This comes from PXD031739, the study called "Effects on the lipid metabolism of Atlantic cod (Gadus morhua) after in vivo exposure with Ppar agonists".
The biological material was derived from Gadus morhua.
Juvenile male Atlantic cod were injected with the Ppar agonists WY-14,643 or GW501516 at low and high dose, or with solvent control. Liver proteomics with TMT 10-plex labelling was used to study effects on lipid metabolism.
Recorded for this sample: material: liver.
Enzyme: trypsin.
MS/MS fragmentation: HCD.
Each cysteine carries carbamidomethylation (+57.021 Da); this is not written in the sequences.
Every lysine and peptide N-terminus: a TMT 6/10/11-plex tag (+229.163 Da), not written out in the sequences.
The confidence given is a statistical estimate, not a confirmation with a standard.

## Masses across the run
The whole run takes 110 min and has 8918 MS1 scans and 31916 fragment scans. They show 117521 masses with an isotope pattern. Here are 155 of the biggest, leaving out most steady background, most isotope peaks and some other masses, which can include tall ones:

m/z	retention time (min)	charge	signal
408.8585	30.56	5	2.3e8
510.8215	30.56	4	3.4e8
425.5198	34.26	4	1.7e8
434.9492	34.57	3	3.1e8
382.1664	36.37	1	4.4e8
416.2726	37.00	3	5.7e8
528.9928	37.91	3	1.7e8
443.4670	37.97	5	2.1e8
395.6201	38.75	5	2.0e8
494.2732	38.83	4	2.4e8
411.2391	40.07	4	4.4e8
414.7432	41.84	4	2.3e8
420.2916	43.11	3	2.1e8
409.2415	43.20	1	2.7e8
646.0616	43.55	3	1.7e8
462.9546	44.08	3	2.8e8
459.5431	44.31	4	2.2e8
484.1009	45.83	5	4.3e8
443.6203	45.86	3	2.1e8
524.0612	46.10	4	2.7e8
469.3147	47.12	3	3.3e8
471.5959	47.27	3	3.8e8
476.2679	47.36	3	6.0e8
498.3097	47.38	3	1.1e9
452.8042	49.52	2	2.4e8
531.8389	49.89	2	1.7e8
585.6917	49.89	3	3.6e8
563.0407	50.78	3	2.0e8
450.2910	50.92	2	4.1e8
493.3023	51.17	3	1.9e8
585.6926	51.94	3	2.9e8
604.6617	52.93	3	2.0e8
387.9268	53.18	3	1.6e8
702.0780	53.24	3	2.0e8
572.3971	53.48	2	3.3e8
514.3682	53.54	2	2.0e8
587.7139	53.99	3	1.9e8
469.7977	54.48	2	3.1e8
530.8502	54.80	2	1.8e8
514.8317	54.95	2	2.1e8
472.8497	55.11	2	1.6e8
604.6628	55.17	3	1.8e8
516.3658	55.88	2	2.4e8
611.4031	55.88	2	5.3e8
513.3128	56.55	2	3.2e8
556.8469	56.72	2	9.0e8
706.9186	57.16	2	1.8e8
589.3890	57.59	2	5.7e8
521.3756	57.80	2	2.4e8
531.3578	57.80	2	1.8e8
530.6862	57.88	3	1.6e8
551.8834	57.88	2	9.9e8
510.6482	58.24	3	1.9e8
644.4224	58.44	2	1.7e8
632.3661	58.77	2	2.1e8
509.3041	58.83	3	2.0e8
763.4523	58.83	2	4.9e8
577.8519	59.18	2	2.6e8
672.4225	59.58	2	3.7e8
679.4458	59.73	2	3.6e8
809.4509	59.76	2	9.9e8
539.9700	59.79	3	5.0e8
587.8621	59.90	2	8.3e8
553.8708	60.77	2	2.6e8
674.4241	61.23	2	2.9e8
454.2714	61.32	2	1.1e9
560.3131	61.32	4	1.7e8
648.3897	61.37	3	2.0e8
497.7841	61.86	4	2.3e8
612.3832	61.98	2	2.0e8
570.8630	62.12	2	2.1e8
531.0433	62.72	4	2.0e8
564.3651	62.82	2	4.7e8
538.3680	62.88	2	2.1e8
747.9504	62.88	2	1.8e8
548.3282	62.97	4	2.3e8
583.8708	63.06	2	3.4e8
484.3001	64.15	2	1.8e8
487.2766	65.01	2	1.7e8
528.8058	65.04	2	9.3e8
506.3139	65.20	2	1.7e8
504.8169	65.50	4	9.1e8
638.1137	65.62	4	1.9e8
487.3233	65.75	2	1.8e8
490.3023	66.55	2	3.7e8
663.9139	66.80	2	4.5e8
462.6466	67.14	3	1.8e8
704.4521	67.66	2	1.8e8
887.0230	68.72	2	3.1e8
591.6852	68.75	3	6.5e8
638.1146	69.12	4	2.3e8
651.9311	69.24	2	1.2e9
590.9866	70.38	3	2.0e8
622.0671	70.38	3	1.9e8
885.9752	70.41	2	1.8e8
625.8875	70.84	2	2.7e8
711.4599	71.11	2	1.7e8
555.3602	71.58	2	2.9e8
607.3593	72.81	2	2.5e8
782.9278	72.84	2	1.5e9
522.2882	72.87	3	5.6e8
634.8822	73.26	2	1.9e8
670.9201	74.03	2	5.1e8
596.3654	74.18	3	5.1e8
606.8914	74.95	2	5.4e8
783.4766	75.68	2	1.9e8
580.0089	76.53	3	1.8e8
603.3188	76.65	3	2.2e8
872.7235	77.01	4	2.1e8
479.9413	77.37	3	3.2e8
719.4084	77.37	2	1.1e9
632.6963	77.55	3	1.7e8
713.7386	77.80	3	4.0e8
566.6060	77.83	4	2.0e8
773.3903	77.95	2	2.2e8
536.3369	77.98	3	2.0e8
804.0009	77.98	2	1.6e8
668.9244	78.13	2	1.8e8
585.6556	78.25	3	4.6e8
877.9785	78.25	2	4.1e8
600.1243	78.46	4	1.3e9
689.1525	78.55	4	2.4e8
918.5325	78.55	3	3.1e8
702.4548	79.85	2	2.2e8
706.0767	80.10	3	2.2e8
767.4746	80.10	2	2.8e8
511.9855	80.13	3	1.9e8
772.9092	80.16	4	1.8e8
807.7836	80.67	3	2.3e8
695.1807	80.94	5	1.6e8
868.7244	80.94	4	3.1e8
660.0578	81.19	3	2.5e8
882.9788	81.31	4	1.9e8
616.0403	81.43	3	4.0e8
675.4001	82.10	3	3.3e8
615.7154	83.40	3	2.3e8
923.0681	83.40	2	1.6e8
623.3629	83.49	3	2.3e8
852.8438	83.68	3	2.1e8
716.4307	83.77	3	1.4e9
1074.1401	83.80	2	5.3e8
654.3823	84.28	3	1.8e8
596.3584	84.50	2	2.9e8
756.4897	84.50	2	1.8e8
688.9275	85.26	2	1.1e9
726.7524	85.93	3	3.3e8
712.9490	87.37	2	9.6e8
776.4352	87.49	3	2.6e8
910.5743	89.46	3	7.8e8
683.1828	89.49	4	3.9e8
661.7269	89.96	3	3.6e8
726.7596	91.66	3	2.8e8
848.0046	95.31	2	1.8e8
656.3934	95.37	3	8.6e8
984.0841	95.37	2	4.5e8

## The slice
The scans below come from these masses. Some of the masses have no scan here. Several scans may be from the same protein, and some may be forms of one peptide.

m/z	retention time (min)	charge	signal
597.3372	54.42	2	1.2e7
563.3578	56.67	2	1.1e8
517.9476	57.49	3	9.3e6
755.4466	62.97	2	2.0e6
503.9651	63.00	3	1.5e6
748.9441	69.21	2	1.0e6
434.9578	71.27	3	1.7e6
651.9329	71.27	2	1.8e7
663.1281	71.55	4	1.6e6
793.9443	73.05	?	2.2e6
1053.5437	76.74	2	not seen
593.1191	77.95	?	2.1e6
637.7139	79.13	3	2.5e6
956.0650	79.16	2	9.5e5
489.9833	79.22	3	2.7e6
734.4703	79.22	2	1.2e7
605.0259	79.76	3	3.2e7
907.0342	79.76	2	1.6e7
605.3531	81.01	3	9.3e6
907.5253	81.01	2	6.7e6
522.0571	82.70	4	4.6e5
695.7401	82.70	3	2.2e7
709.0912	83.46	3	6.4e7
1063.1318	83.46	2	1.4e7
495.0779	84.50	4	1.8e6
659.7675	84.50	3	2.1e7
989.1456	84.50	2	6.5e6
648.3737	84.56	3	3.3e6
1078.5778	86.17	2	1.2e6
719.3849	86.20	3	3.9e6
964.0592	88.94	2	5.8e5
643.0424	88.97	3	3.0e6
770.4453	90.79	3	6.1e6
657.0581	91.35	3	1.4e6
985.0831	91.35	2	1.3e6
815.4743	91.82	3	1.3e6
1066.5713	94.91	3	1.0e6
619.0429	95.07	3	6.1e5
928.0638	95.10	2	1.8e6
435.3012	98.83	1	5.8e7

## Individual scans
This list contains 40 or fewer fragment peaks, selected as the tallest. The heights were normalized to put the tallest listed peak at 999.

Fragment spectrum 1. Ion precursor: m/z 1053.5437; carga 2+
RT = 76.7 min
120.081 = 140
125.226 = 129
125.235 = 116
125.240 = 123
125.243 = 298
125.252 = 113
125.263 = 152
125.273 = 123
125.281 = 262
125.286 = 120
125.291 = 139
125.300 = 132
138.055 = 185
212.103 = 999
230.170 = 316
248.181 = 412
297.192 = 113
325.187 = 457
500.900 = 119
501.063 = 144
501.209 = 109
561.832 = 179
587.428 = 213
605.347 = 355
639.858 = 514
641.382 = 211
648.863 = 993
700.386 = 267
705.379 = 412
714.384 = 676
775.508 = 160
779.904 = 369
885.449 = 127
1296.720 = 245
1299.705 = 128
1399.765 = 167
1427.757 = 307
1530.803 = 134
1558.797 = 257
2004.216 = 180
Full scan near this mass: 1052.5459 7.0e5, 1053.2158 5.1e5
Fragment matches: 587.43 b1, 775.51 b3, 605.35 b7^2, 1296.72 b8, 648.86 b8^2, 1427.76 b9, 714.38 b9^2, 1558.80 b10, 779.90 b10^2, 885.45 b12^2, 639.86 b8-H2O^2, 705.38 b9-H2O^2, 1399.77 a9, 1530.80 a10, 212.10 internal PN, 325.19 internal PNI, 120.08 Imm-F, 230.17 intact tag
Peptide call: KTSPSYSSMMPNIFG picked at isotope +1, confident

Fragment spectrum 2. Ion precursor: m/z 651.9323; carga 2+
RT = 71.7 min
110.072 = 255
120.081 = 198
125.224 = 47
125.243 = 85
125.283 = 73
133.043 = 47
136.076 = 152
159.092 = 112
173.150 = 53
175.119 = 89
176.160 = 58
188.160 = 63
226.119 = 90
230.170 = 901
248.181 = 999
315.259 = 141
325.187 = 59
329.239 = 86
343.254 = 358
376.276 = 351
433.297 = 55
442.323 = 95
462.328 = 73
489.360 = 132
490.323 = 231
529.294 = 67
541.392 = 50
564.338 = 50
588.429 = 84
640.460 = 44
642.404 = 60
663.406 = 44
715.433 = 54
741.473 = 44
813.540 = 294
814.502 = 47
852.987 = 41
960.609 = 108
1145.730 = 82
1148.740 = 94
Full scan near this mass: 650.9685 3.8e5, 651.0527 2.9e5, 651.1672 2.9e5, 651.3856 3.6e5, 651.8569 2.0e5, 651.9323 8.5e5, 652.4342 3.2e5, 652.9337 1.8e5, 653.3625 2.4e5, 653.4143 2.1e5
Fragment matches: 376.28 y1, 433.30 y2, 564.34 y3, 663.41 y4, 329.24 b1, 442.32 b2, 541.39 b3, 640.46 b4, 230.17 intact tag
Peptide call: VLVVVMGK, probable
Another precursor seems to contribute: LFPQVIK [z=2] - 489.36 y2, 490.32 b2, 588.43 y3, 715.43 b4, 813.54 y5, 814.50 b5, 960.61 y6

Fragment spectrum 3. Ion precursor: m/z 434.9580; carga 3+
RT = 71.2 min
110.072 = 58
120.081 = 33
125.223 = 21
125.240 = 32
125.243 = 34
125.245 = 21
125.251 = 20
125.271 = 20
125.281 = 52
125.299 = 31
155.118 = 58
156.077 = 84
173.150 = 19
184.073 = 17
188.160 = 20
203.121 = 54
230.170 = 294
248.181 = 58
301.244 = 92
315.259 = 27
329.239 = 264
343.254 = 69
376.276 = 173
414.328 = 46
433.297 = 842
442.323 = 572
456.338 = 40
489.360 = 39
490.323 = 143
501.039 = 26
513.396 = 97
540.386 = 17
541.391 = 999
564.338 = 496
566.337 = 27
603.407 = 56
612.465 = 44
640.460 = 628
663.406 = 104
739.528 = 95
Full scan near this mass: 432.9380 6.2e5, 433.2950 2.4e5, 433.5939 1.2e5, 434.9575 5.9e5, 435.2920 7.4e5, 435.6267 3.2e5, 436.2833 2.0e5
The same neutral mass as scan 2, in a different charge state. Shared peaks include scan 2's b1, b2, b3, b4, y1, y2, y3 and y4.
Fragment matches: 376.28 y1, 433.30 y2, 564.34 y3, 663.41 y4, 329.24 b1, 442.32 b2, 541.39 b3, 640.46 b4, 739.53 b5, 301.24 a1, 414.33 a2, 513.40 a3, 612.47 a4, 230.17 intact tag
Peptide call: VLVVVMGK, confident

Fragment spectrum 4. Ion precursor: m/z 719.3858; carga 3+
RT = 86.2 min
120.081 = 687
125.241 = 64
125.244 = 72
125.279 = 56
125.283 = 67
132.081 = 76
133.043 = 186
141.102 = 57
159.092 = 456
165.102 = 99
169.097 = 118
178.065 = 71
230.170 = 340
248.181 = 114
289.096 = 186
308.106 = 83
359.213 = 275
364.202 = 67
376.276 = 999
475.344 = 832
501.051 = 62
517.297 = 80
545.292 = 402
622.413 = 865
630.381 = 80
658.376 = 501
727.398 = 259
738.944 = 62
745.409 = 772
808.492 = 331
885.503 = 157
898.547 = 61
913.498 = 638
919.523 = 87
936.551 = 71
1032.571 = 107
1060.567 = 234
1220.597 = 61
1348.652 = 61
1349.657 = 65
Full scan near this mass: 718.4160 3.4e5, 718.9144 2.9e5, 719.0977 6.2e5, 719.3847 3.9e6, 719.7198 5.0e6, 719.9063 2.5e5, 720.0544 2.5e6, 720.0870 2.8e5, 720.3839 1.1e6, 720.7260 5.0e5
Fragment matches: 376.28 y1, 475.34 y2, 622.41 y3, 808.49 y4, 936.55 y5, 359.21 b1, 545.29 b2, 658.38 b3, 745.41 b4, 913.50 b6, 1060.57 b7, 1220.60 b8, 1348.65 b9, 919.52 y5-NH3, 727.40 b4-H2O, 517.30 a2, 630.38 a3, 885.50 a6, 1032.57 a7, 141.10 internal PA-CO, 169.10 internal PA, 289.10 internal CQ, 308.11 internal FC, 120.08 Imm-F, 133.04 Imm-C(cam), 159.09 Imm-W, 230.17 intact tag, 1349.66 b9 13C
Peptide call: EWISPAFCQWFVK, confident

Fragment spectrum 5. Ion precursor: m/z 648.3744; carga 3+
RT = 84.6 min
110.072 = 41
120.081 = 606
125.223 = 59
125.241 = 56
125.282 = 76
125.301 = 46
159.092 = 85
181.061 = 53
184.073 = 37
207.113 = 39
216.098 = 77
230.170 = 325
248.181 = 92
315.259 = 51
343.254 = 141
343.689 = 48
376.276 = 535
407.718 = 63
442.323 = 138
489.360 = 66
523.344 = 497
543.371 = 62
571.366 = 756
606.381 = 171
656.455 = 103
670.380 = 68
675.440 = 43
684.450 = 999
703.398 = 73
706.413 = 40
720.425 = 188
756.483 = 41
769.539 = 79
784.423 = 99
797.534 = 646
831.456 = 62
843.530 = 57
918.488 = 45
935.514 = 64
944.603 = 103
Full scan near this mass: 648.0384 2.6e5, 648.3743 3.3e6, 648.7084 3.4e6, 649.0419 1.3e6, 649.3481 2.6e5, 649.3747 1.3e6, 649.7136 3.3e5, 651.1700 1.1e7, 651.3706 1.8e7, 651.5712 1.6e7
Fragment matches: 376.28 y1, 523.34 y2, 670.38 y3, 784.42 y4, 343.25 b1, 442.32 b2, 571.37 b3, 684.45 b4, 797.53 b5, 944.60 b6, 606.38 y3-CH4SO, 720.43 y4-CH4SO, 935.51 y6-CH4SO, 315.26 a1, 543.37 a3, 656.46 a4, 769.54 a5, 216.10 internal SQ, 120.08 Imm-F, 230.17 intact tag
Peptide call: LVELIFSQNM(ox)FK, confident

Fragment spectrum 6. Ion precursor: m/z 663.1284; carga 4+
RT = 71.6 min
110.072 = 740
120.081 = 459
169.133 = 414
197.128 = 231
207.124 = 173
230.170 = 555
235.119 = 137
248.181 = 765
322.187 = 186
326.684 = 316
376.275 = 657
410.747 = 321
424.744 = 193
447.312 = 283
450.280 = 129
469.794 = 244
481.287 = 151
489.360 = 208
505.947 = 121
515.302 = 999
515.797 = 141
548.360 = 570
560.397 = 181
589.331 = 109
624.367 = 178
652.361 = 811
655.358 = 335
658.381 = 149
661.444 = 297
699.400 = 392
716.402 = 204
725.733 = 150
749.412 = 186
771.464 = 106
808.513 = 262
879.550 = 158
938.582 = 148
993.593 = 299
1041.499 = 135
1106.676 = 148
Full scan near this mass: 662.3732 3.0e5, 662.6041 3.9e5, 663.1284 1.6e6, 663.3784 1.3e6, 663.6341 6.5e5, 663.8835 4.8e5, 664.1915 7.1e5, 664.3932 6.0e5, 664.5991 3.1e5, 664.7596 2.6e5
Fragment matches: 376.28 y1, 447.31 y2, 548.36 y3, 661.44 y4, 808.51 y5, 879.55 y6, 993.59 y7, 1106.68 y8, 515.30 b3, 652.36 b4, 326.68 b4^2, 749.41 b5, 424.74 b6^2, 481.29 b7^2, 655.36 b10^2, 515.80 b8-H2O^2, 589.33 b9-H2O^2, 624.37 a4, 169.13 internal PV-CO, 197.13 internal PV, 207.12 internal HP-CO, 235.12 internal HP, 110.07 Imm-H, 120.08 Imm-F, 230.17 intact tag
Peptide call: VADHPVLSFNPHLNAFLTAK, confident

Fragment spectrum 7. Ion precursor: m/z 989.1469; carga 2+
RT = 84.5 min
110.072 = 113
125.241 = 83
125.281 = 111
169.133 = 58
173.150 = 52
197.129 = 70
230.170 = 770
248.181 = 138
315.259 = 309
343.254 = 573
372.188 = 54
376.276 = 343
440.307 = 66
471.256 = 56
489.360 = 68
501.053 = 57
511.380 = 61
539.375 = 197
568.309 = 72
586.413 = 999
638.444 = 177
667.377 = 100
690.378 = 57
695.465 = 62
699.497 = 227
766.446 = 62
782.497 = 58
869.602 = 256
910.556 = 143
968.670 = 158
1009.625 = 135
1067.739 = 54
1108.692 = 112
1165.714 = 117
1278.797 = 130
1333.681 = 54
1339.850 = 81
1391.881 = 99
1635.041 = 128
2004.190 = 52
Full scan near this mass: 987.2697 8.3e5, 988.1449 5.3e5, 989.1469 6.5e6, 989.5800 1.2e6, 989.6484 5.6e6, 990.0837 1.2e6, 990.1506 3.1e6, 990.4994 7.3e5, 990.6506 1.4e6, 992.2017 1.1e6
Fragment matches: 376.28 y1, 489.36 y2, 586.41 y3, 699.50 y4, 869.60 y6, 968.67 y7, 1067.74 y8, 1339.85 y11, 1635.04 y14, 343.25 b1, 440.31 b2, 539.38 b3, 638.44 b4, 695.47 b5, 782.50 b6, 910.56 b7, 1009.63 b8, 1108.69 b9, 1165.71 b10, 1278.80 b11, 1391.88 b12, 315.26 a1, 511.38 a3, 169.13 internal PV-CO, 197.13 internal PV, 372.19 internal VGSQ, 568.31 internal PVVGSQ, 230.17 intact tag
Peptide call: LPVVGSQVVGLLPLK, confident

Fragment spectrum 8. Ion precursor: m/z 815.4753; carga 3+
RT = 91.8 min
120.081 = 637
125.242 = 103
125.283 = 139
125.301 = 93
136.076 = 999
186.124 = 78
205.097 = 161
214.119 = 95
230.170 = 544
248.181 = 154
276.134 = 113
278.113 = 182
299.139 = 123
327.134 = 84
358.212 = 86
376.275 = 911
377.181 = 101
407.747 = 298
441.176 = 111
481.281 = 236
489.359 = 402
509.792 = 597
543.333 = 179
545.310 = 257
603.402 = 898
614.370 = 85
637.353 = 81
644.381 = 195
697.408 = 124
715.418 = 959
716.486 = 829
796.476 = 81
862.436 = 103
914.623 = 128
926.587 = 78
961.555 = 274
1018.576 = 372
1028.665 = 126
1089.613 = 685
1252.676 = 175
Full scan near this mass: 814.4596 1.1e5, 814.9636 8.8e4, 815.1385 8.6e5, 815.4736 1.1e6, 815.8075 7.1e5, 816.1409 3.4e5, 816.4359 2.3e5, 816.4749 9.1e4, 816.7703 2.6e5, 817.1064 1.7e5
Fragment matches: 376.28 y1, 489.36 y2, 603.40 y3, 716.49 y4, 914.62 y6, 1028.67 y7, 543.33 b3, 644.38 b4, 715.42 b5, 961.56 b7, 1018.58 b8, 1089.61 b9, 1252.68 b10, 697.41 b5-H2O, 796.48 b6-H2O, 186.12 internal NV-CO, 205.10 internal FG, 214.12 internal NV, 276.13 internal FGA, 278.11 internal YN, 299.14 internal YY-CO, 327.13 internal YY, 377.18 internal YNV, 441.18 internal YYN, 120.08 Imm-F, 136.08 Imm-Y, 230.17 intact tag
Peptide call: ALETAVFGAYYNVVINLK picked at isotope +1, confident

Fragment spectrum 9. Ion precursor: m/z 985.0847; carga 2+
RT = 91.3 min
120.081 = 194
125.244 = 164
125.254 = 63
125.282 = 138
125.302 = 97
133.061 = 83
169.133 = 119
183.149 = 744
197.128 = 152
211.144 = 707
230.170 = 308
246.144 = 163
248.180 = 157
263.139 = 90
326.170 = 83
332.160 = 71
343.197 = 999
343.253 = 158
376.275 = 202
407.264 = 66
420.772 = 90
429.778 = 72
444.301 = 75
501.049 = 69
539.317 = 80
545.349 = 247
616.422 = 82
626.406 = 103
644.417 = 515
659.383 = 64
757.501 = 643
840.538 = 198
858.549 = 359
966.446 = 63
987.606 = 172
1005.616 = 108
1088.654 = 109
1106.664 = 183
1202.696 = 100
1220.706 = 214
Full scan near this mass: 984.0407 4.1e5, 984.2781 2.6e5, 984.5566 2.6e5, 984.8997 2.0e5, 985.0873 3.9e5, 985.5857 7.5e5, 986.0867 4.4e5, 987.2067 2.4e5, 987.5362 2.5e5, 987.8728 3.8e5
Fragment matches: 133.06 y1, 246.14 y2, 343.20 y3, 539.32 y5, 343.25 b1, 444.30 b2, 545.35 b3, 644.42 b4, 757.50 b5, 858.55 b6, 1005.62 b7, 1106.66 b8, 1220.71 b9, 326.17 y3-NH3, 626.41 b4-H2O, 840.54 b6-H2O, 987.61 b7-H2O, 1088.65 b8-H2O, 1202.70 b9-H2O, 616.42 a4, 169.13 internal PV-CO, 183.15 internal PL-CO, 197.13 internal PV, 211.14 internal PL, 407.26 internal PLPV, 120.08 Imm-F, 230.17 intact tag
Peptide call: ITTVITFTNPLPVPLN, confident

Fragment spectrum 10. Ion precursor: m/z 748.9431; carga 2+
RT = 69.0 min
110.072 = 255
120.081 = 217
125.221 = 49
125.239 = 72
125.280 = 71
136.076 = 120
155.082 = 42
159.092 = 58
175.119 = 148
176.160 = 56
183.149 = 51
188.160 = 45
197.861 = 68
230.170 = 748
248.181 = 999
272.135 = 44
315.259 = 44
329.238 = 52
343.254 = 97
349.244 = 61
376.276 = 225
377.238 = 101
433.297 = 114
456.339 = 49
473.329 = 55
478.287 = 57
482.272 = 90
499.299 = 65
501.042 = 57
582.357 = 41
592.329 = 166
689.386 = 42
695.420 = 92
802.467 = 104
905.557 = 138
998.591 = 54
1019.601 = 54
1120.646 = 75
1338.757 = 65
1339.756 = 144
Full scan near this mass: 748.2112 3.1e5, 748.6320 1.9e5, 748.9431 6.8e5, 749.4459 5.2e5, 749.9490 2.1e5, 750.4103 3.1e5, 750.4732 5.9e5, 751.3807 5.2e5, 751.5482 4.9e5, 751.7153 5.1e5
Fragment matches: 175.12 y1, 499.30 y4, 695.42 y6, 905.56 y8, 1019.60 y9, 1120.65 y10, 377.24 b1, 478.29 b2, 592.33 b3, 689.39 b4, 802.47 b5, 998.59 b7, 272.14 y2-NH3, 482.27 y4-NH3, 349.24 a1, 120.08 Imm-F, 230.17 intact tag
Peptide call: FTNPLPVPLNR, confident

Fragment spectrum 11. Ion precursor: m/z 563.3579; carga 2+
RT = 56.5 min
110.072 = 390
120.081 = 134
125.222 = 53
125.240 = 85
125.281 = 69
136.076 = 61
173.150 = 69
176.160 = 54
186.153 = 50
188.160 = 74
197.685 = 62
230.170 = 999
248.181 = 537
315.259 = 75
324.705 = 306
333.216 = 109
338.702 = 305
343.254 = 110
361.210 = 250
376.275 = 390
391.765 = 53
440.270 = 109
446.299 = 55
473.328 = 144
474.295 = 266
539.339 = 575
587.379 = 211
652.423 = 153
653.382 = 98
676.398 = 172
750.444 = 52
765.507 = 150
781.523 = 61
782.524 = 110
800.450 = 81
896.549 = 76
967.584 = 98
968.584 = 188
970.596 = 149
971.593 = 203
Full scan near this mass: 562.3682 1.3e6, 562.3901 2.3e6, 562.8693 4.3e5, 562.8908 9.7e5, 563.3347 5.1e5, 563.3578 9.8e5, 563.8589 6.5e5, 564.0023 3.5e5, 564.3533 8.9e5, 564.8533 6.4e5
Fragment matches: -
Peptide call: no peptide assigned

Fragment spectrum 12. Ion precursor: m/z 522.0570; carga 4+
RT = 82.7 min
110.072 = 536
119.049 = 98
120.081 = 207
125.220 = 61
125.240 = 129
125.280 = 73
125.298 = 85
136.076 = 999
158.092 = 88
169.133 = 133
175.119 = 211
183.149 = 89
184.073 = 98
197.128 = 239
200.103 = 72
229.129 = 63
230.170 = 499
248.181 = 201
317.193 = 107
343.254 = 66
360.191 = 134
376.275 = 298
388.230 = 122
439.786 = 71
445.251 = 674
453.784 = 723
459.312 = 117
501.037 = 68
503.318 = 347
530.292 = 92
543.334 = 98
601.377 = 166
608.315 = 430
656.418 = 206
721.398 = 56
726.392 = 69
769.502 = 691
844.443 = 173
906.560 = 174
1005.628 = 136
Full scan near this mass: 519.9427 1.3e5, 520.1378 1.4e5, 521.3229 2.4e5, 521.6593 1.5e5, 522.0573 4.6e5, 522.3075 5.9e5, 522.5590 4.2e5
Fragment matches: 175.12 y1, 317.19 y3, 388.23 y4, 445.25 y5, 608.32 y6, 721.40 y7, 343.25 b1, 543.33 b3, 656.42 b4, 769.50 b5, 906.56 b6, 453.78 b6^2, 1005.63 b7, 503.32 b7^2, 601.38 b9^2, 158.09 y1-NH3, 229.13 y2-NH3, 169.13 internal VP-CO, 197.13 internal VP, 200.10 internal GAA, 360.19 internal PVY, 110.07 Imm-H, 136.08 Imm-Y, 230.17 intact tag
Peptide call: LAELLHVPVYLYGAAAR, confident

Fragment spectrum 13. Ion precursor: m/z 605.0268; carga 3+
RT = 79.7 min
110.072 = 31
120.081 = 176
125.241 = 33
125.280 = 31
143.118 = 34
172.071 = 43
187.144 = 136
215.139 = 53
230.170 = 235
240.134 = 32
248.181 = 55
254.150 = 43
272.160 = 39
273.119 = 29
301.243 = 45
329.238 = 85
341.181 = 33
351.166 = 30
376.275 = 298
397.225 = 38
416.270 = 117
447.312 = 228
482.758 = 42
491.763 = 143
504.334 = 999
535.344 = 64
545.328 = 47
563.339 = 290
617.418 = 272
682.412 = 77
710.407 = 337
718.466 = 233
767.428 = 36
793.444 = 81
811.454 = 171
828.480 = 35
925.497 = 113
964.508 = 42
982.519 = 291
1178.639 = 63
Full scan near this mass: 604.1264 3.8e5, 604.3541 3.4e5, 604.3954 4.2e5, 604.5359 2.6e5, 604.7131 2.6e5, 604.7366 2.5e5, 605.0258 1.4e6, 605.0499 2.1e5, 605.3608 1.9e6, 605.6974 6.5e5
Fragment matches: 376.28 y1, 447.31 y2, 504.33 y3, 617.42 y4, 718.47 y5, 329.24 b1, 416.27 b2, 563.34 b3, 710.41 b4, 811.45 b5, 925.50 b6, 982.52 b7, 545.33 b3-H2O, 793.44 b5-H2O, 964.51 b7-H2O, 1178.64 b9-H2O, 301.24 a1, 535.34 a3, 682.41 a4, 172.07 internal NG, 187.14 internal LT-CO, 215.14 internal LT, 254.15 internal GLT-H2O, 272.16 internal GLT, 273.12 internal TNG, 120.08 Imm-F, 230.17 intact tag
Peptide call: VSFFTNGLTLGAK, confident

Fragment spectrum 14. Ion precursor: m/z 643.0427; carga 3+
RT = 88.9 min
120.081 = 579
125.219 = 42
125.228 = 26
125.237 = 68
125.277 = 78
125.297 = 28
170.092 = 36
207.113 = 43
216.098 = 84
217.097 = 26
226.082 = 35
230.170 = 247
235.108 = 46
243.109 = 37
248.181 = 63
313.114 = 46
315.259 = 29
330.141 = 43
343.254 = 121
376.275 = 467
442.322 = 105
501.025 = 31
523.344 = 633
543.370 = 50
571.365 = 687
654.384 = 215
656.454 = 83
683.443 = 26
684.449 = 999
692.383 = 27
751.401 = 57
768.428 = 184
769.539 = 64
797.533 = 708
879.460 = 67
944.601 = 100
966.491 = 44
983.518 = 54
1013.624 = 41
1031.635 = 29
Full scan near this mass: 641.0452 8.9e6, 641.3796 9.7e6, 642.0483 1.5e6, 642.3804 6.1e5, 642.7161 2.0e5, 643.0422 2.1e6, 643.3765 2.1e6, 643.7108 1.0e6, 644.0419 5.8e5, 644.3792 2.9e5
Compared with scan 5, the neutral mass is about 16.00 Da lighter. The peaks in common include scan 5's b1, b2, b3, b4, b5, b6, y1 and y2. Shifted by that mass: that scan's y3 to 654.38, y4 to 768.43.
Fragment matches: 376.28 y1, 523.34 y2, 654.38 y3, 768.43 y4, 983.52 y6, 343.25 b1, 442.32 b2, 571.37 b3, 684.45 b4, 797.53 b5, 944.60 b6, 1031.64 b7, 751.40 y4-NH3, 879.46 y5-NH3, 966.49 y6-NH3, 1013.62 b7-H2O, 315.26 a1, 543.37 a3, 656.45 a4, 769.54 a5, 207.11 internal FS-CO, 216.10 internal SQ, 217.10 internal FS-H2O, 235.11 internal FS, 243.11 internal QN, 330.14 internal SQN, 120.08 Imm-F, 230.17 intact tag
Peptide call: LVELIFSQNMFK, confident

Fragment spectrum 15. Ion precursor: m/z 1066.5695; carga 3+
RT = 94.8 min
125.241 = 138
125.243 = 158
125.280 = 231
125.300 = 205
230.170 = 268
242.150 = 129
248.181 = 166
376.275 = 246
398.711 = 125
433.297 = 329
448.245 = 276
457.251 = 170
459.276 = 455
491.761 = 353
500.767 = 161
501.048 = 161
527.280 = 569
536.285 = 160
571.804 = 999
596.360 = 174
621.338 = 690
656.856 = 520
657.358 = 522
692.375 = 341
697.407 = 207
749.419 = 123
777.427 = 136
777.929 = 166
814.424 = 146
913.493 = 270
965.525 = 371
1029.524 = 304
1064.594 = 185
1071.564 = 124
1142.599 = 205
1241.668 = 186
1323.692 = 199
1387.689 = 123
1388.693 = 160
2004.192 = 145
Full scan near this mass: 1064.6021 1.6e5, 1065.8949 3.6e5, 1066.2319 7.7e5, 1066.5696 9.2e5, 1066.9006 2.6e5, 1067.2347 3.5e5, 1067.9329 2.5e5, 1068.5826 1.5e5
Fragment matches: 376.28 y1, 433.30 y2, 596.36 y3, 697.41 y4, 1029.52 y7, 1387.69 y11, 459.28 b3, 814.42 b8, 913.49 b9, 1071.56 b11, 1142.60 b12, 1241.67 b13, 965.53 y7-CH4SO, 1064.59 y8-CH4SO, 1323.69 y11-CH4SO, 242.15 internal AAV, 230.17 intact tag, 1388.69 y11 13C
Peptide call: SAAPGGGSVSAAVAALGAALGAMVGQM(ox)TYGK picked at isotope +2, probable

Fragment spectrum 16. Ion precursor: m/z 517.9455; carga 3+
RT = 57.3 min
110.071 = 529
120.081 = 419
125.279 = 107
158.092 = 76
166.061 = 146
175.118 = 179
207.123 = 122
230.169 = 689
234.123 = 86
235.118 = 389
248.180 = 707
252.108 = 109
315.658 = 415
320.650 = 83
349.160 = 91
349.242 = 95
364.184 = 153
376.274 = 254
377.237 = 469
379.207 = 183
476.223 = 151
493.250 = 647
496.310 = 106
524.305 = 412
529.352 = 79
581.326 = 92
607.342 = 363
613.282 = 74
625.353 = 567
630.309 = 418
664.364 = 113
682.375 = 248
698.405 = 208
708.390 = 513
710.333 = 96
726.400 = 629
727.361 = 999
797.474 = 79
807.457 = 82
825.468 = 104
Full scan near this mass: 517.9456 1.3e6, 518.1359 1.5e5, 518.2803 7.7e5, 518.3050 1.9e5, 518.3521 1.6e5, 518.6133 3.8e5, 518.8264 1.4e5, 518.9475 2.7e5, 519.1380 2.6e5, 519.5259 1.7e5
Fragment matches: 175.12 y1, 379.21 y3, 493.25 y4, 630.31 y5, 315.66 y5^2, 727.36 y6, 364.18 y6^2, 377.24 b1, 524.31 b2, 625.35 b3, 726.40 b4, 825.47 b5, 158.09 y1-NH3, 476.22 y4-NH3, 613.28 y5-NH3, 710.33 y6-NH3, 607.34 b3-H2O, 708.39 b4-H2O, 807.46 b5-H2O, 349.24 a1, 496.31 a2, 698.41 a4, 797.47 a5, 207.12 internal PH-CO, 235.12 internal PH, 252.11 internal HN, 349.16 internal PHN, 110.07 Imm-H, 120.08 Imm-F, 230.17 intact tag
Peptide call: FFTTVPHNFGR, confident

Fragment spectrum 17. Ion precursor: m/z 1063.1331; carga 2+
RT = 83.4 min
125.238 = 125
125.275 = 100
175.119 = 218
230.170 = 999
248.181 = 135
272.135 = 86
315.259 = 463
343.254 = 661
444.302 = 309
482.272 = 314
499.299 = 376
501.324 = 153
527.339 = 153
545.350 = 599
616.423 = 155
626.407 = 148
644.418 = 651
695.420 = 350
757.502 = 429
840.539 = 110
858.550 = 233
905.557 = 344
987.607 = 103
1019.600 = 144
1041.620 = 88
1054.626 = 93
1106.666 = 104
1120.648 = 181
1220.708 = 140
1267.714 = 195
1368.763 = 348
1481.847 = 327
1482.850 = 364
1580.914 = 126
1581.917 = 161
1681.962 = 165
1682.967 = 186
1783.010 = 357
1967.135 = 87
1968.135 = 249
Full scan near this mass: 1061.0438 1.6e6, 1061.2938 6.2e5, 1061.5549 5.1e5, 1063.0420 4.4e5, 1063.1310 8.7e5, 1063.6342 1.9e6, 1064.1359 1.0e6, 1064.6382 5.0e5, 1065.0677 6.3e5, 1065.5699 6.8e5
Compared with scan 9, the neutral mass is about 156.10 Da heavier. Shared peaks include scan 9's b1, b2, b3, b4, b5, b6, b8 and b9. Moved by the same mass: that scan's y3 to 499.30 (y4 here), y5 to 695.42 (y6 here).
Fragment matches: 175.12 y1, 499.30 y4, 695.42 y6, 905.56 y8, 1019.60 y9, 1120.65 y10, 1267.71 y11, 1368.76 y12, 1481.85 y13, 1580.91 y14, 1681.96 y15, 1783.01 y16, 343.25 b1, 444.30 b2, 545.35 b3, 644.42 b4, 757.50 b5, 858.55 b6, 1106.67 b8, 1220.71 b9, 272.14 y2-NH3, 482.27 y4-NH3, 527.34 b3-H2O, 626.41 b4-H2O, 840.54 b6-H2O, 987.61 b7-H2O, 315.26 a1, 616.42 a4, 1054.63 parent-NH3^2, 230.17 intact tag, 1482.85 y13 13C, 1581.92 y14 13C, 1682.97 y15 13C
Peptide call: ITTVITFTNPLPVPLNR, confident

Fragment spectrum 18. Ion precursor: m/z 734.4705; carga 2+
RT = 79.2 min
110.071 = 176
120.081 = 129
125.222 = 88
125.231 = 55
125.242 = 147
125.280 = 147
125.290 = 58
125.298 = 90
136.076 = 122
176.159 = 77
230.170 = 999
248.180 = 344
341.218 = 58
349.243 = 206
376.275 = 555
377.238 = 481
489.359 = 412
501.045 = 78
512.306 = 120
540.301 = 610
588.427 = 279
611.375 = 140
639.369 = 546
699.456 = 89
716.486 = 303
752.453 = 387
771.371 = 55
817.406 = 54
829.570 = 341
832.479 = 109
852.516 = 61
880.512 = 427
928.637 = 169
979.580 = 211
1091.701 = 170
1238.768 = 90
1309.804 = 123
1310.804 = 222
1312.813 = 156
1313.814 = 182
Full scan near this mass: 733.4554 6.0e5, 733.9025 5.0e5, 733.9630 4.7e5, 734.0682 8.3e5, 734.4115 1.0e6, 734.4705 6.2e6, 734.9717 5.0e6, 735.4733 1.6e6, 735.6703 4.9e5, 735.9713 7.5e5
Fragment matches: 376.28 y1, 489.36 y2, 588.43 y3, 716.49 y4, 829.57 y5, 928.64 y6, 1091.70 y7, 377.24 b1, 540.30 b2, 639.37 b3, 752.45 b4, 880.51 b5, 979.58 b6, 699.46 y4-NH3, 349.24 a1, 512.31 a2, 611.38 a3, 852.52 a5, 341.22 internal VIQ, 120.08 Imm-F, 136.08 Imm-Y, 230.17 intact tag
Peptide call: FYVIQVLK, confident

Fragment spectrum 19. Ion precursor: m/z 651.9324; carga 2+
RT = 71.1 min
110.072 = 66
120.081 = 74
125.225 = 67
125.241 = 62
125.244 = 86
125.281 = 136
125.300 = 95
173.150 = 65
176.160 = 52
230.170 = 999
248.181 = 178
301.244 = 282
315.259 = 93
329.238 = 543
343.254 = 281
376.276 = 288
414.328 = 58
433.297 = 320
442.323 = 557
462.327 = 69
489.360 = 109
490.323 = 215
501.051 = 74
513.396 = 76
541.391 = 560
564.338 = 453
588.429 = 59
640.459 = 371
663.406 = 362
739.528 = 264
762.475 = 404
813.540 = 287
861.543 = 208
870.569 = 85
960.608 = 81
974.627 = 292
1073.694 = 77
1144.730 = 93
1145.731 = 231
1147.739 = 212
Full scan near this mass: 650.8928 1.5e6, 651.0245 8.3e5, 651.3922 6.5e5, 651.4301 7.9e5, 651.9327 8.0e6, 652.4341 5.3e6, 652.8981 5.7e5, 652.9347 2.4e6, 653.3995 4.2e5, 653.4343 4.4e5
The same precursor as scan 2. Shared peaks include scan 2's b1, b2, b3, b4, y1, y2, y3 and y4.
Fragment matches: 376.28 y1, 433.30 y2, 564.34 y3, 663.41 y4, 762.48 y5, 861.54 y6, 974.63 y7, 329.24 b1, 442.32 b2, 541.39 b3, 640.46 b4, 739.53 b5, 870.57 b6, 301.24 a1, 414.33 a2, 513.40 a3, 230.17 intact tag
Peptide call: VLVVVMGK, confident

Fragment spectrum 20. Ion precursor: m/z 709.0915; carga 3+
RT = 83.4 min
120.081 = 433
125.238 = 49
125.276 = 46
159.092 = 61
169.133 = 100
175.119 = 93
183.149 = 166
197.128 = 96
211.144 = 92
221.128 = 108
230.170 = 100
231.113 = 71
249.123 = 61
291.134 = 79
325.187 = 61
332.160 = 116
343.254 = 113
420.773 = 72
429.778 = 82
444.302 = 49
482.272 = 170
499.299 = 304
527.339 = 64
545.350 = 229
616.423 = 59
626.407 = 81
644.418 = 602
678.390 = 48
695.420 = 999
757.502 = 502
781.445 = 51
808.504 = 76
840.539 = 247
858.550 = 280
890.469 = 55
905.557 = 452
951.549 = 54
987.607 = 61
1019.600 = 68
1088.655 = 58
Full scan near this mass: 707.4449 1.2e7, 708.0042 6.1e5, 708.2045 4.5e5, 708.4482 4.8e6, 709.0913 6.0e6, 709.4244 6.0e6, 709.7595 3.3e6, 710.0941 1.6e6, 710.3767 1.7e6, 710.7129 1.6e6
Same neutral mass as scan 17, in a different charge state and at about the same time. The peaks in common include that scan's b4, b5, b6, y1, y4, y6, y8 and y9.
Fragment matches: 175.12 y1, 499.30 y4, 695.42 y6, 808.50 y7, 905.56 y8, 1019.60 y9, 343.25 b1, 444.30 b2, 545.35 b3, 644.42 b4, 757.50 b5, 858.55 b6, 482.27 y4-NH3, 678.39 y6-NH3, 527.34 b3-H2O, 626.41 b4-H2O, 840.54 b6-H2O, 987.61 b7-H2O, 1088.66 b8-H2O, 616.42 a4, 169.13 internal PV-CO, 183.15 internal PL-CO, 197.13 internal PV, 211.14 internal PL, 221.13 internal TF-CO, 231.11 internal TF-H2O, 249.12 internal TF, 325.19 internal NPL, 120.08 Imm-F, 230.17 intact tag
Peptide call: ITTVITFTNPLPVPLNR, confident

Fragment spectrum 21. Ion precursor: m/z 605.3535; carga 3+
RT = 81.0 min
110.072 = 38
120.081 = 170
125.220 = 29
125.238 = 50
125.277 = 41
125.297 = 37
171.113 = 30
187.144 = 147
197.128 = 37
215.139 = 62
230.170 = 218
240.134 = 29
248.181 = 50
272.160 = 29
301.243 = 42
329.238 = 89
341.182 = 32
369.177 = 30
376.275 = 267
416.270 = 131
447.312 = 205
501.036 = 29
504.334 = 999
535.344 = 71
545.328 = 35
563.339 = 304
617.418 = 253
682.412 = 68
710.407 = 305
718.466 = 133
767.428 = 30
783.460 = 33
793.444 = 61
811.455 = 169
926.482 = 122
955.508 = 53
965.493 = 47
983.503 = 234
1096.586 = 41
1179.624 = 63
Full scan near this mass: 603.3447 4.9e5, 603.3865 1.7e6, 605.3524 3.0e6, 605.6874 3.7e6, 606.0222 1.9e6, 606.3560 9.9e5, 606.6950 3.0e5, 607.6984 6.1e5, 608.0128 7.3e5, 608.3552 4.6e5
Against scan 13, the neutral mass is about 0.98 Da heavier. Recurring here: scan 13's b3, b4, b5, y1, y2, y3, y4 and y5. Moved by the same mass: scan 13's b6 to 926.48, b7 to 983.50.
Fragment matches: 376.28 y1, 447.31 y2, 504.33 y3, 617.42 y4, 718.47 y5, 329.24 b1, 416.27 b2, 563.34 b3, 710.41 b4, 811.46 b5, 926.48 b6, 983.50 b7, 1096.59 b8, 545.33 b3-H2O, 793.44 b5-H2O, 965.49 b7-H2O, 1179.62 b9-H2O, 301.24 a1, 535.34 a3, 682.41 a4, 783.46 a5, 955.51 a7, 171.11 internal GL, 187.14 internal LT-CO, 197.13 internal LT-H2O, 215.14 internal LT, 272.16 internal GLT, 120.08 Imm-F, 230.17 intact tag
Peptide call: VSFFTN(deam)GLTLGAK, confident

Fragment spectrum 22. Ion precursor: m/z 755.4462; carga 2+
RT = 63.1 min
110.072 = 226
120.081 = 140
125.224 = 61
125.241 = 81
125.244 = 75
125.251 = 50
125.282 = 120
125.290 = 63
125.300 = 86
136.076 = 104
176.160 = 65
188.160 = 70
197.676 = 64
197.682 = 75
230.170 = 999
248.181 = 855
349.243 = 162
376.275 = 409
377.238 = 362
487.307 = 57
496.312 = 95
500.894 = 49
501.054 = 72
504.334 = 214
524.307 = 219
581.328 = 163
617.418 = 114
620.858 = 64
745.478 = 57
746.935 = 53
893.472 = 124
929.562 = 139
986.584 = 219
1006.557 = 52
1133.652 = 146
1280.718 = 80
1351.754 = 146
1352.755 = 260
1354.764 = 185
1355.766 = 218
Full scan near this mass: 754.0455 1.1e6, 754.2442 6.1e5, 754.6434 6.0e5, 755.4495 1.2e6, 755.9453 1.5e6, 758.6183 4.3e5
Fragment matches: 376.28 y1, 504.33 y2, 617.42 y3, 745.48 y4, 929.56 y6, 986.58 y7, 1133.65 y8, 377.24 b1, 524.31 b2, 581.33 b3, 893.47 b6, 1006.56 b7, 487.31 y2-NH3, 349.24 a1, 496.31 a2, 746.94 parent-NH3^2, 120.08 Imm-F, 230.17 intact tag
Peptide call: FFGPSQLQK, confident

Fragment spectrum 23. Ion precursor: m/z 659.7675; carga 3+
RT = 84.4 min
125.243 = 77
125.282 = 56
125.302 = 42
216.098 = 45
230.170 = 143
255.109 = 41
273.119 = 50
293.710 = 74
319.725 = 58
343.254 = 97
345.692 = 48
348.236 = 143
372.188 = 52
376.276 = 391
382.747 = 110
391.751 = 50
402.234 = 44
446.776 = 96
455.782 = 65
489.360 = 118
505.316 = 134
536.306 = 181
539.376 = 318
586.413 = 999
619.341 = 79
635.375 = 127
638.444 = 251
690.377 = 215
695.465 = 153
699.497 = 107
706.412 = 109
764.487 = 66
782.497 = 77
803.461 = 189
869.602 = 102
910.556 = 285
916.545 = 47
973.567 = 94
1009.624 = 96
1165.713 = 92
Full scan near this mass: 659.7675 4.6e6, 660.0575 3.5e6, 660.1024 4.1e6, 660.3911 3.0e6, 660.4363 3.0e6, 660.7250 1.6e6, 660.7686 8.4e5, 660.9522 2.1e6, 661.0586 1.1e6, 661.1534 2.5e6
Same neutral mass as scan 7, in a different charge state and at about the same time. The peaks in common include scan 7's b7, b8, b10, y1, y2, y3, y4 and y6.
Fragment matches: 376.28 y1, 489.36 y2, 586.41 y3, 293.71 y3^2, 699.50 y4, 869.60 y6, 343.25 b1, 539.38 b3, 638.44 b4, 695.47 b5, 782.50 b6, 910.56 b7, 1009.62 b8, 1165.71 b10, 764.49 b6-H2O, 216.10 internal SQ, 255.11 internal GSQ-H2O, 273.12 internal GSQ, 372.19 internal VGSQ, 230.17 intact tag
Peptide call: LPVVGSQVVGLLPLK, confident
Another precursor seems to contribute: FGANAILGVSLAVCK [z=3] - 536.31 y2, 619.34 b4, 635.38 y3, 690.38 b5, 706.41 y4, 803.46 b6, 916.55 b7, 973.57 b8

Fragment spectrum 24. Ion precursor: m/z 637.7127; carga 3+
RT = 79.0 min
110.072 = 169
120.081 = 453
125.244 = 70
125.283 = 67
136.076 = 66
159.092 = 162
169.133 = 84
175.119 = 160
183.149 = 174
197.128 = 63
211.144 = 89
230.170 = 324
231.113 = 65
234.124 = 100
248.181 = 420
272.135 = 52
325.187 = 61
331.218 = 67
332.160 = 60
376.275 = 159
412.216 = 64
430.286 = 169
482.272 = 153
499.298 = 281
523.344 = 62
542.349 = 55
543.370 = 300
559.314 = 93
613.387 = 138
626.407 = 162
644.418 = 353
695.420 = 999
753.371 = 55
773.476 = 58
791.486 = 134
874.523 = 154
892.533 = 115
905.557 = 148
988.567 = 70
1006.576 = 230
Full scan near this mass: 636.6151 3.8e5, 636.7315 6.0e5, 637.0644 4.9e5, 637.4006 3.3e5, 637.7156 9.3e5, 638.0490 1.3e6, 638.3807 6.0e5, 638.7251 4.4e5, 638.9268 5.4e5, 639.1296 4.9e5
Against scan 17, the neutral mass is about 214.14 Da lighter. Recurring here: that scan's y1, y4, y6 and y8. Moved by the same mass: that scan's b3 to 331.22 (b1 here), b4 to 430.29 (b2 here), b5 to 543.37 (b3 here), b6 to 644.42 (b4 here), b8 to 892.53 (b6 here).
Fragment matches: 175.12 y1, 499.30 y4, 695.42 y6, 905.56 y8, 331.22 b1, 430.29 b2, 543.37 b3, 644.42 b4, 791.49 b5, 892.53 b6, 1006.58 b7, 272.14 y2-NH3, 482.27 y4-NH3, 626.41 b4-H2O, 773.48 b5-H2O, 874.52 b6-H2O, 988.57 b7-H2O, 169.13 internal PV-CO, 183.15 internal PL-CO, 197.13 internal PV, 211.14 internal PL, 325.19 internal NPL, 120.08 Imm-F, 230.17 intact tag
Peptide call: TVITFTNPLPVPLNR, confident

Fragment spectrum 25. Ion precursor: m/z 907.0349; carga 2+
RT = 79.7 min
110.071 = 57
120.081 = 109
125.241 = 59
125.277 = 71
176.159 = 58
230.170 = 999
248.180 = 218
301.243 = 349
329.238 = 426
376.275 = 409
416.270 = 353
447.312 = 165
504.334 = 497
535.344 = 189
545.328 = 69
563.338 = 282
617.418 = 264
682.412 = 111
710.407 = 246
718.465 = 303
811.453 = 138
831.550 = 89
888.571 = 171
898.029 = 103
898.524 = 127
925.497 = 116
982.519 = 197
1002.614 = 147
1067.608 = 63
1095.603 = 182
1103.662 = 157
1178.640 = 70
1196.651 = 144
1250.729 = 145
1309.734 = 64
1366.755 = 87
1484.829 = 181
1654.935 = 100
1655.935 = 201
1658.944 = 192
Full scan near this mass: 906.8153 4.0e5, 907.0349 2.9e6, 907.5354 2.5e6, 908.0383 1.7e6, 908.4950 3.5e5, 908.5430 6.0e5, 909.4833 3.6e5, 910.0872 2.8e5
Same neutral mass as scan 13, in a different charge state and at about the same time. Shared peaks include that scan's b5, b6, b7, y1, y2, y3, y4 and y5.
Fragment matches: 376.28 y1, 447.31 y2, 504.33 y3, 617.42 y4, 718.47 y5, 831.55 y6, 888.57 y7, 1002.61 y8, 1103.66 y9, 1250.73 y10, 1484.83 y12, 329.24 b1, 416.27 b2, 563.34 b3, 710.41 b4, 811.45 b5, 925.50 b6, 982.52 b7, 1095.60 b8, 1196.65 b9, 1309.73 b10, 1366.76 b11, 545.33 b3-H2O, 1178.64 b9-H2O, 301.24 a1, 535.34 a3, 682.41 a4, 1067.61 a8, 898.03 parent-H2O^2, 898.52 parent-NH3^2, 120.08 Imm-F, 230.17 intact tag
Peptide call: VSFFTNGLTLGAK, confident

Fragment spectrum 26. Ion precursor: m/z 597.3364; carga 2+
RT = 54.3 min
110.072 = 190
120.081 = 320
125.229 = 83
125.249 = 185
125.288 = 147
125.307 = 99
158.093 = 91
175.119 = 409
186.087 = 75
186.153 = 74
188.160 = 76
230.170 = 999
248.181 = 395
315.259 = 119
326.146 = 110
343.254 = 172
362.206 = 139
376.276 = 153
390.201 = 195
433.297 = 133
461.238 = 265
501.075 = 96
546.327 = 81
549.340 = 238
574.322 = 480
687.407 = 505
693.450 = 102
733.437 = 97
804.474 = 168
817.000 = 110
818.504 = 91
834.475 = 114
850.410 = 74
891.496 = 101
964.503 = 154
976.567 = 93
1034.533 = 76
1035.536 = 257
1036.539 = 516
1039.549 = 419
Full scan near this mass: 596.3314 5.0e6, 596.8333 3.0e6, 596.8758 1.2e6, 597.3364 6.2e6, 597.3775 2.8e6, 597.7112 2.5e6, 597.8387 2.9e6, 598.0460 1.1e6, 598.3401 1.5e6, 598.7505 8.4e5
Fragment matches: 175.12 y1, 733.44 y6, 804.47 y7, 390.20 b1, 461.24 b2, 574.32 b3, 687.41 b4, 834.48 b5, 891.50 b6, 158.09 y1-NH3, 362.21 a1, 546.33 a3, 120.08 Imm-F, 230.17 intact tag
Peptide call: CALLFGQR, confident

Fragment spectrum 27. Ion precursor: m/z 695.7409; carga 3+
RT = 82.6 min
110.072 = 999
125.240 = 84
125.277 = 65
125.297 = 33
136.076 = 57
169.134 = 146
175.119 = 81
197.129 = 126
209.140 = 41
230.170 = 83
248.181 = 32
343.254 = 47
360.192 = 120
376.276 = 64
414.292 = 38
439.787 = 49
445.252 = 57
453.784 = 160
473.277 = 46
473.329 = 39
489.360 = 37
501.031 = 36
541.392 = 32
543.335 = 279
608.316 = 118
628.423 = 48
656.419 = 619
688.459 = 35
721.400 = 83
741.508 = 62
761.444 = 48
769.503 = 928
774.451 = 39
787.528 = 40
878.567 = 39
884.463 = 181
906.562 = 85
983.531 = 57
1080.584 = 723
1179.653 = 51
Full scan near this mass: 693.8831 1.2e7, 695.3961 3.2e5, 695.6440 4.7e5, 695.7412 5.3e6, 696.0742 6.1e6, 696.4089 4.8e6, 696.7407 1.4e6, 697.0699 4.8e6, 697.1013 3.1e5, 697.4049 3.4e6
Same neutral mass as scan 12, in a different charge state and at about the same time. Shared peaks include that scan's b4, b5, b6, b6^2, y1, y5, y6 and y7.
Fragment matches: 175.12 y1, 445.25 y5, 608.32 y6, 721.40 y7, 884.46 y8, 983.53 y9, 1080.58 y10, 1179.65 y11, 343.25 b1, 414.29 b2, 543.34 b3, 656.42 b4, 769.50 b5, 906.56 b6, 453.78 b6^2, 628.42 a4, 741.51 a5, 878.57 a6, 169.13 internal VP-CO, 197.13 internal VP, 360.19 internal PVY, 473.28 internal PVYL, 110.07 Imm-H, 136.08 Imm-Y, 230.17 intact tag
Peptide call: LAELLHVPVYLYGAAAR, confident

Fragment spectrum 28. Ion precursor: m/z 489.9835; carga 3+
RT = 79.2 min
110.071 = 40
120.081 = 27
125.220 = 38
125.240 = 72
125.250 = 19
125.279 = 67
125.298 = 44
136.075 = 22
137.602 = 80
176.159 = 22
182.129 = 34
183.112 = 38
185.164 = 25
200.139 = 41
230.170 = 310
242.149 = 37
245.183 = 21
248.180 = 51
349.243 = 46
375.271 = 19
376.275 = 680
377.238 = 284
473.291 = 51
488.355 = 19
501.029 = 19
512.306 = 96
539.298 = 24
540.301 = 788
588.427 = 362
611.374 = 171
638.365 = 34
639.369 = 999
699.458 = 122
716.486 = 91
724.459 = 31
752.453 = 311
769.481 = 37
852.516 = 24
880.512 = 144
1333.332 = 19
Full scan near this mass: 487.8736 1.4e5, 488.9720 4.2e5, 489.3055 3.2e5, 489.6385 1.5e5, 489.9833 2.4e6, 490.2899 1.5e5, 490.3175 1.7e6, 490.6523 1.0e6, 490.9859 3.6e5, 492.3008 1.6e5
Same neutral mass as scan 18, at another charge and at about the same time. Recurring here: scan 18's b1, b2, b3, b4, b5, y1, y3 and y4.
Fragment matches: 376.28 y1, 245.18 y2^2, 588.43 y3, 716.49 y4, 377.24 b1, 540.30 b2, 639.37 b3, 752.45 b4, 880.51 b5, 699.46 y4-NH3, 349.24 a1, 512.31 a2, 611.37 a3, 724.46 a4, 852.52 a5, 242.15 internal IQ, 120.08 Imm-F, 136.08 Imm-Y, 230.17 intact tag
Peptide call: FYVIQVLK, confident

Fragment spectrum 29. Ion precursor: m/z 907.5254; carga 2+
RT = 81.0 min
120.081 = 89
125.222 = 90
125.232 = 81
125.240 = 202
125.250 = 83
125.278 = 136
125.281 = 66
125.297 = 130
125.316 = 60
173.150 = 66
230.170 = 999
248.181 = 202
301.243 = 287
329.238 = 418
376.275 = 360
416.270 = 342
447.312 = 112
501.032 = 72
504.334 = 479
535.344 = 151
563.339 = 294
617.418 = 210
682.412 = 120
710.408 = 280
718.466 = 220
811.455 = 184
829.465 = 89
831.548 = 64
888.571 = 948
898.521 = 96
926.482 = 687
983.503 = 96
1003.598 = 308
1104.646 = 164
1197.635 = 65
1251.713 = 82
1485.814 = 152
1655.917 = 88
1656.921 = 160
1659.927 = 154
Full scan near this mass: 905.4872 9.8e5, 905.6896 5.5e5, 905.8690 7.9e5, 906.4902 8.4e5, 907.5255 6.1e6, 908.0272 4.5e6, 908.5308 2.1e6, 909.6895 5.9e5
Same neutral mass as scan 21, at another charge and at about the same time. Recurring here: that scan's b5, b6, b7, y1, y2, y3, y4 and y5.
Fragment matches: 376.28 y1, 447.31 y2, 504.33 y3, 617.42 y4, 718.47 y5, 831.55 y6, 888.57 y7, 1003.60 y8, 1104.65 y9, 1251.71 y10, 1485.81 y12, 329.24 b1, 416.27 b2, 563.34 b3, 710.41 b4, 811.46 b5, 926.48 b6, 983.50 b7, 1197.64 b9, 301.24 a1, 535.34 a3, 682.41 a4, 898.52 parent-H2O^2, 120.08 Imm-F, 230.17 intact tag
Peptide call: VSFFTN(deam)GLTLGAK, confident

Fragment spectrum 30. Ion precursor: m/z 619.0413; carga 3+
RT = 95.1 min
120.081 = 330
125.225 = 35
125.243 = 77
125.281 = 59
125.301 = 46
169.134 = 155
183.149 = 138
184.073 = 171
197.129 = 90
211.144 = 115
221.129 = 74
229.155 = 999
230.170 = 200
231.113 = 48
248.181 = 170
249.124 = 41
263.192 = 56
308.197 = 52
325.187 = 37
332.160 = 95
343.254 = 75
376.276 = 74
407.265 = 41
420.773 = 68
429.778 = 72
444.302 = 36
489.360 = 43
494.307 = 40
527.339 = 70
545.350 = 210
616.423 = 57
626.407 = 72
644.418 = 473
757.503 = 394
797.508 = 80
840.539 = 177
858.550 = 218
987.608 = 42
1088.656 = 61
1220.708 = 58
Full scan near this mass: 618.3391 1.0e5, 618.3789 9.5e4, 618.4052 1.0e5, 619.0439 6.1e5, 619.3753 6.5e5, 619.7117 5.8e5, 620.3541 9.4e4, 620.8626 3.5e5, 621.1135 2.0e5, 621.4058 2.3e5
Relative to scan 9, this peptide measures about 114.05 Da lighter. Recurring here: that scan's b1, b2, b3, b4, b5, b6 and b9.
Fragment matches: 229.16 y2, 343.25 b1, 444.30 b2, 545.35 b3, 644.42 b4, 757.50 b5, 858.55 b6, 1220.71 b9, 211.14 y2-H2O, 407.27 y4-H2O, 527.34 b3-H2O, 626.41 b4-H2O, 840.54 b6-H2O, 987.61 b7-H2O, 1088.66 b8-H2O, 616.42 a4, 169.13 internal PV-CO, 197.13 internal PV, 221.13 internal TF-CO, 231.11 internal TF-H2O, 249.12 internal TF, 308.20 internal PLP, 325.19 internal NPL, 120.08 Imm-F, 230.17 intact tag
Peptide call: ITTVITFTNPLPVPL, confident

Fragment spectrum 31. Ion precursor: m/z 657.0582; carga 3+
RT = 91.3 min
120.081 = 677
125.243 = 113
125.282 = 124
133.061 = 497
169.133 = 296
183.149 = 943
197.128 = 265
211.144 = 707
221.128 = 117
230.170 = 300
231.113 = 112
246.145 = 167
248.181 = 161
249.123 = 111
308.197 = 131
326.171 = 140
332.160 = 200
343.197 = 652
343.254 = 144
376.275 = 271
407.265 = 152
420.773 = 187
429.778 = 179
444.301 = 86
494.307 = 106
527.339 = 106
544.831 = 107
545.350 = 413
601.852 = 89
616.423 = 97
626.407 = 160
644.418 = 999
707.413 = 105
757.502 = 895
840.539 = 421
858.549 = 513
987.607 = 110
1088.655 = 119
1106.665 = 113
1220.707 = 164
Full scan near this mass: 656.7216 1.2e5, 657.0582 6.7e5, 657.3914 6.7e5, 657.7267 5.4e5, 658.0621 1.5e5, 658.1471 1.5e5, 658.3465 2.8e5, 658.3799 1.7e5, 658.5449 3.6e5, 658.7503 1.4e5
Same neutral mass as scan 9, at another charge and at about the same time. The peaks in common include that scan's b4, b5, b6, b8, b9, y1, y2 and y3.
Fragment matches: 133.06 y1, 246.15 y2, 343.20 y3, 343.25 b1, 444.30 b2, 545.35 b3, 644.42 b4, 757.50 b5, 858.55 b6, 1106.67 b8, 1220.71 b9, 326.17 y3-NH3, 527.34 b3-H2O, 626.41 b4-H2O, 840.54 b6-H2O, 987.61 b7-H2O, 1088.66 b8-H2O, 616.42 a4, 169.13 internal PV-CO, 183.15 internal PL-CO, 197.13 internal PV, 211.14 internal PL, 221.13 internal TF-CO, 231.11 internal TF-H2O, 249.12 internal TF, 308.20 internal PLP, 407.27 internal PLPV, 120.08 Imm-F, 230.17 intact tag
Peptide call: ITTVITFTNPLPVPLN, confident

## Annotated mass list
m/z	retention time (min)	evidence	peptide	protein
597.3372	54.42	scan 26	CALLFGQR	ftcd
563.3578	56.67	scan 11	not assigned	-
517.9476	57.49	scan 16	FFTTVPHNFGR	PARP3
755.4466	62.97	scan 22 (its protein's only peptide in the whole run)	FFGPSQLQK	XRCC1 (rests on one peptide)
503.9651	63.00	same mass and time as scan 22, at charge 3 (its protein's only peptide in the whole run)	FFGPSQLQK	XRCC1 (rests on one peptide)
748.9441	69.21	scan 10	FTNPLPVPLNR	protein-glutamine gamma-glutamyltransferase (V9I305)
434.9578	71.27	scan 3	VLVVVMGK	Profilin (A0A8C5CTN4)
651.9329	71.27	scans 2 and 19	VLVVVMGK	Profilin (A0A8C5CTN4)
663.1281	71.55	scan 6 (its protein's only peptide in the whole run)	VADHPVLSFNPHLNAFLTAK	snx30 (rests on one peptide)
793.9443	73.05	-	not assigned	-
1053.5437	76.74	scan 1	KTSPSYSSMMPNIFG picked at isotope +1	protein-glutamine gamma-glutamyltransferase (V9I305)
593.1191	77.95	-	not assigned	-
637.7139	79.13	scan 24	TVITFTNPLPVPLNR	protein-glutamine gamma-glutamyltransferase (V9I305)
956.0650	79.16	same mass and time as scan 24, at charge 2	TVITFTNPLPVPLNR	protein-glutamine gamma-glutamyltransferase (V9I305)
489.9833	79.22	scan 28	FYVIQVLK	PARP3
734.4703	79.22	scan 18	FYVIQVLK	PARP3
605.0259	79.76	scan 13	VSFFTNGLTLGAK	Profilin (A0A8C5CTN4)
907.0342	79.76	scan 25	VSFFTNGLTLGAK	Profilin (A0A8C5CTN4)
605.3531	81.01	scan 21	VSFFTN(deam)GLTLGAK	Profilin (A0A8C5CTN4)
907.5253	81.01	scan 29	VSFFTN(deam)GLTLGAK	Profilin (A0A8C5CTN4)
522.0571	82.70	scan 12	LAELLHVPVYLYGAAAR	ftcd
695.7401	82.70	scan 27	LAELLHVPVYLYGAAAR	ftcd
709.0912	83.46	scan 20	ITTVITFTNPLPVPLNR	protein-glutamine gamma-glutamyltransferase (V9I305)
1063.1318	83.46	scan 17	ITTVITFTNPLPVPLNR	protein-glutamine gamma-glutamyltransferase (V9I305)
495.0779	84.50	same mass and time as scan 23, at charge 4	LPVVGSQVVGLLPLK	ftcd
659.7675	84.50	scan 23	LPVVGSQVVGLLPLK	ftcd
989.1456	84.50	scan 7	LPVVGSQVVGLLPLK	ftcd
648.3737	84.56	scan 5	LVELIFSQNM(ox)FK	PARP3
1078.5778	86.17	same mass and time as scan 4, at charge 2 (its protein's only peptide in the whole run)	EWISPAFCQWFVK	CPB1 (rests on one peptide)
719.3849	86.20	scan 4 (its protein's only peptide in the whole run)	EWISPAFCQWFVK	CPB1 (rests on one peptide)
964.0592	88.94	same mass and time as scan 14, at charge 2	LVELIFSQNMFK	PARP3
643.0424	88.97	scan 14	LVELIFSQNMFK	PARP3
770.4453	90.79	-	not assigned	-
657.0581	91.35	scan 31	ITTVITFTNPLPVPLN	protein-glutamine gamma-glutamyltransferase (V9I305)
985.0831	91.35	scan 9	ITTVITFTNPLPVPLN	protein-glutamine gamma-glutamyltransferase (V9I305)
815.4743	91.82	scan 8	ALETAVFGAYYNVVINLK picked at isotope +1	ftcd
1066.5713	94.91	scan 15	SAAPGGGSVSAAVAALGAALGAMVGQM(ox)TYGK picked at isotope +2	ftcd
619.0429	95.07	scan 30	ITTVITFTNPLPVPL	protein-glutamine gamma-glutamyltransferase (V9I305)
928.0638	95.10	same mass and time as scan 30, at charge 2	ITTVITFTNPLPVPL	protein-glutamine gamma-glutamyltransferase (V9I305)
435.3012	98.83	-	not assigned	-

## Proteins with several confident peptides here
- Scans 1, 9, 10, 17, 20, 24, 30 and 31: 6 peptides of protein-glutamine gamma-glutamyltransferase (V9I305). These scans cover residues 602-618 and 684-698 of its 698 residues.
- Scans 2, 3, 13, 19, 21, 25 and 29: 2 peptides of Profilin (A0A8C5CTN4). These scans cover residues 66-78 and 118-125 of its 149 residues.
- Scans 5, 14, 16, 18 and 28: 3 peptides of Poly [ADP-ribose] polymerase (PARP3, A0A8C4Z6V1). These scans cover residues 86-93, 196-207 and 260-270 of its 536 residues.
- Scans 7, 8, 12, 15, 23, 26 and 27: 5 peptides of Formimidoyltransferase-cyclodeaminase (ftcd, A0A8C5C192). These scans cover residues 107-131, 262-276, 351-381 and 486-503 of its 549 residues.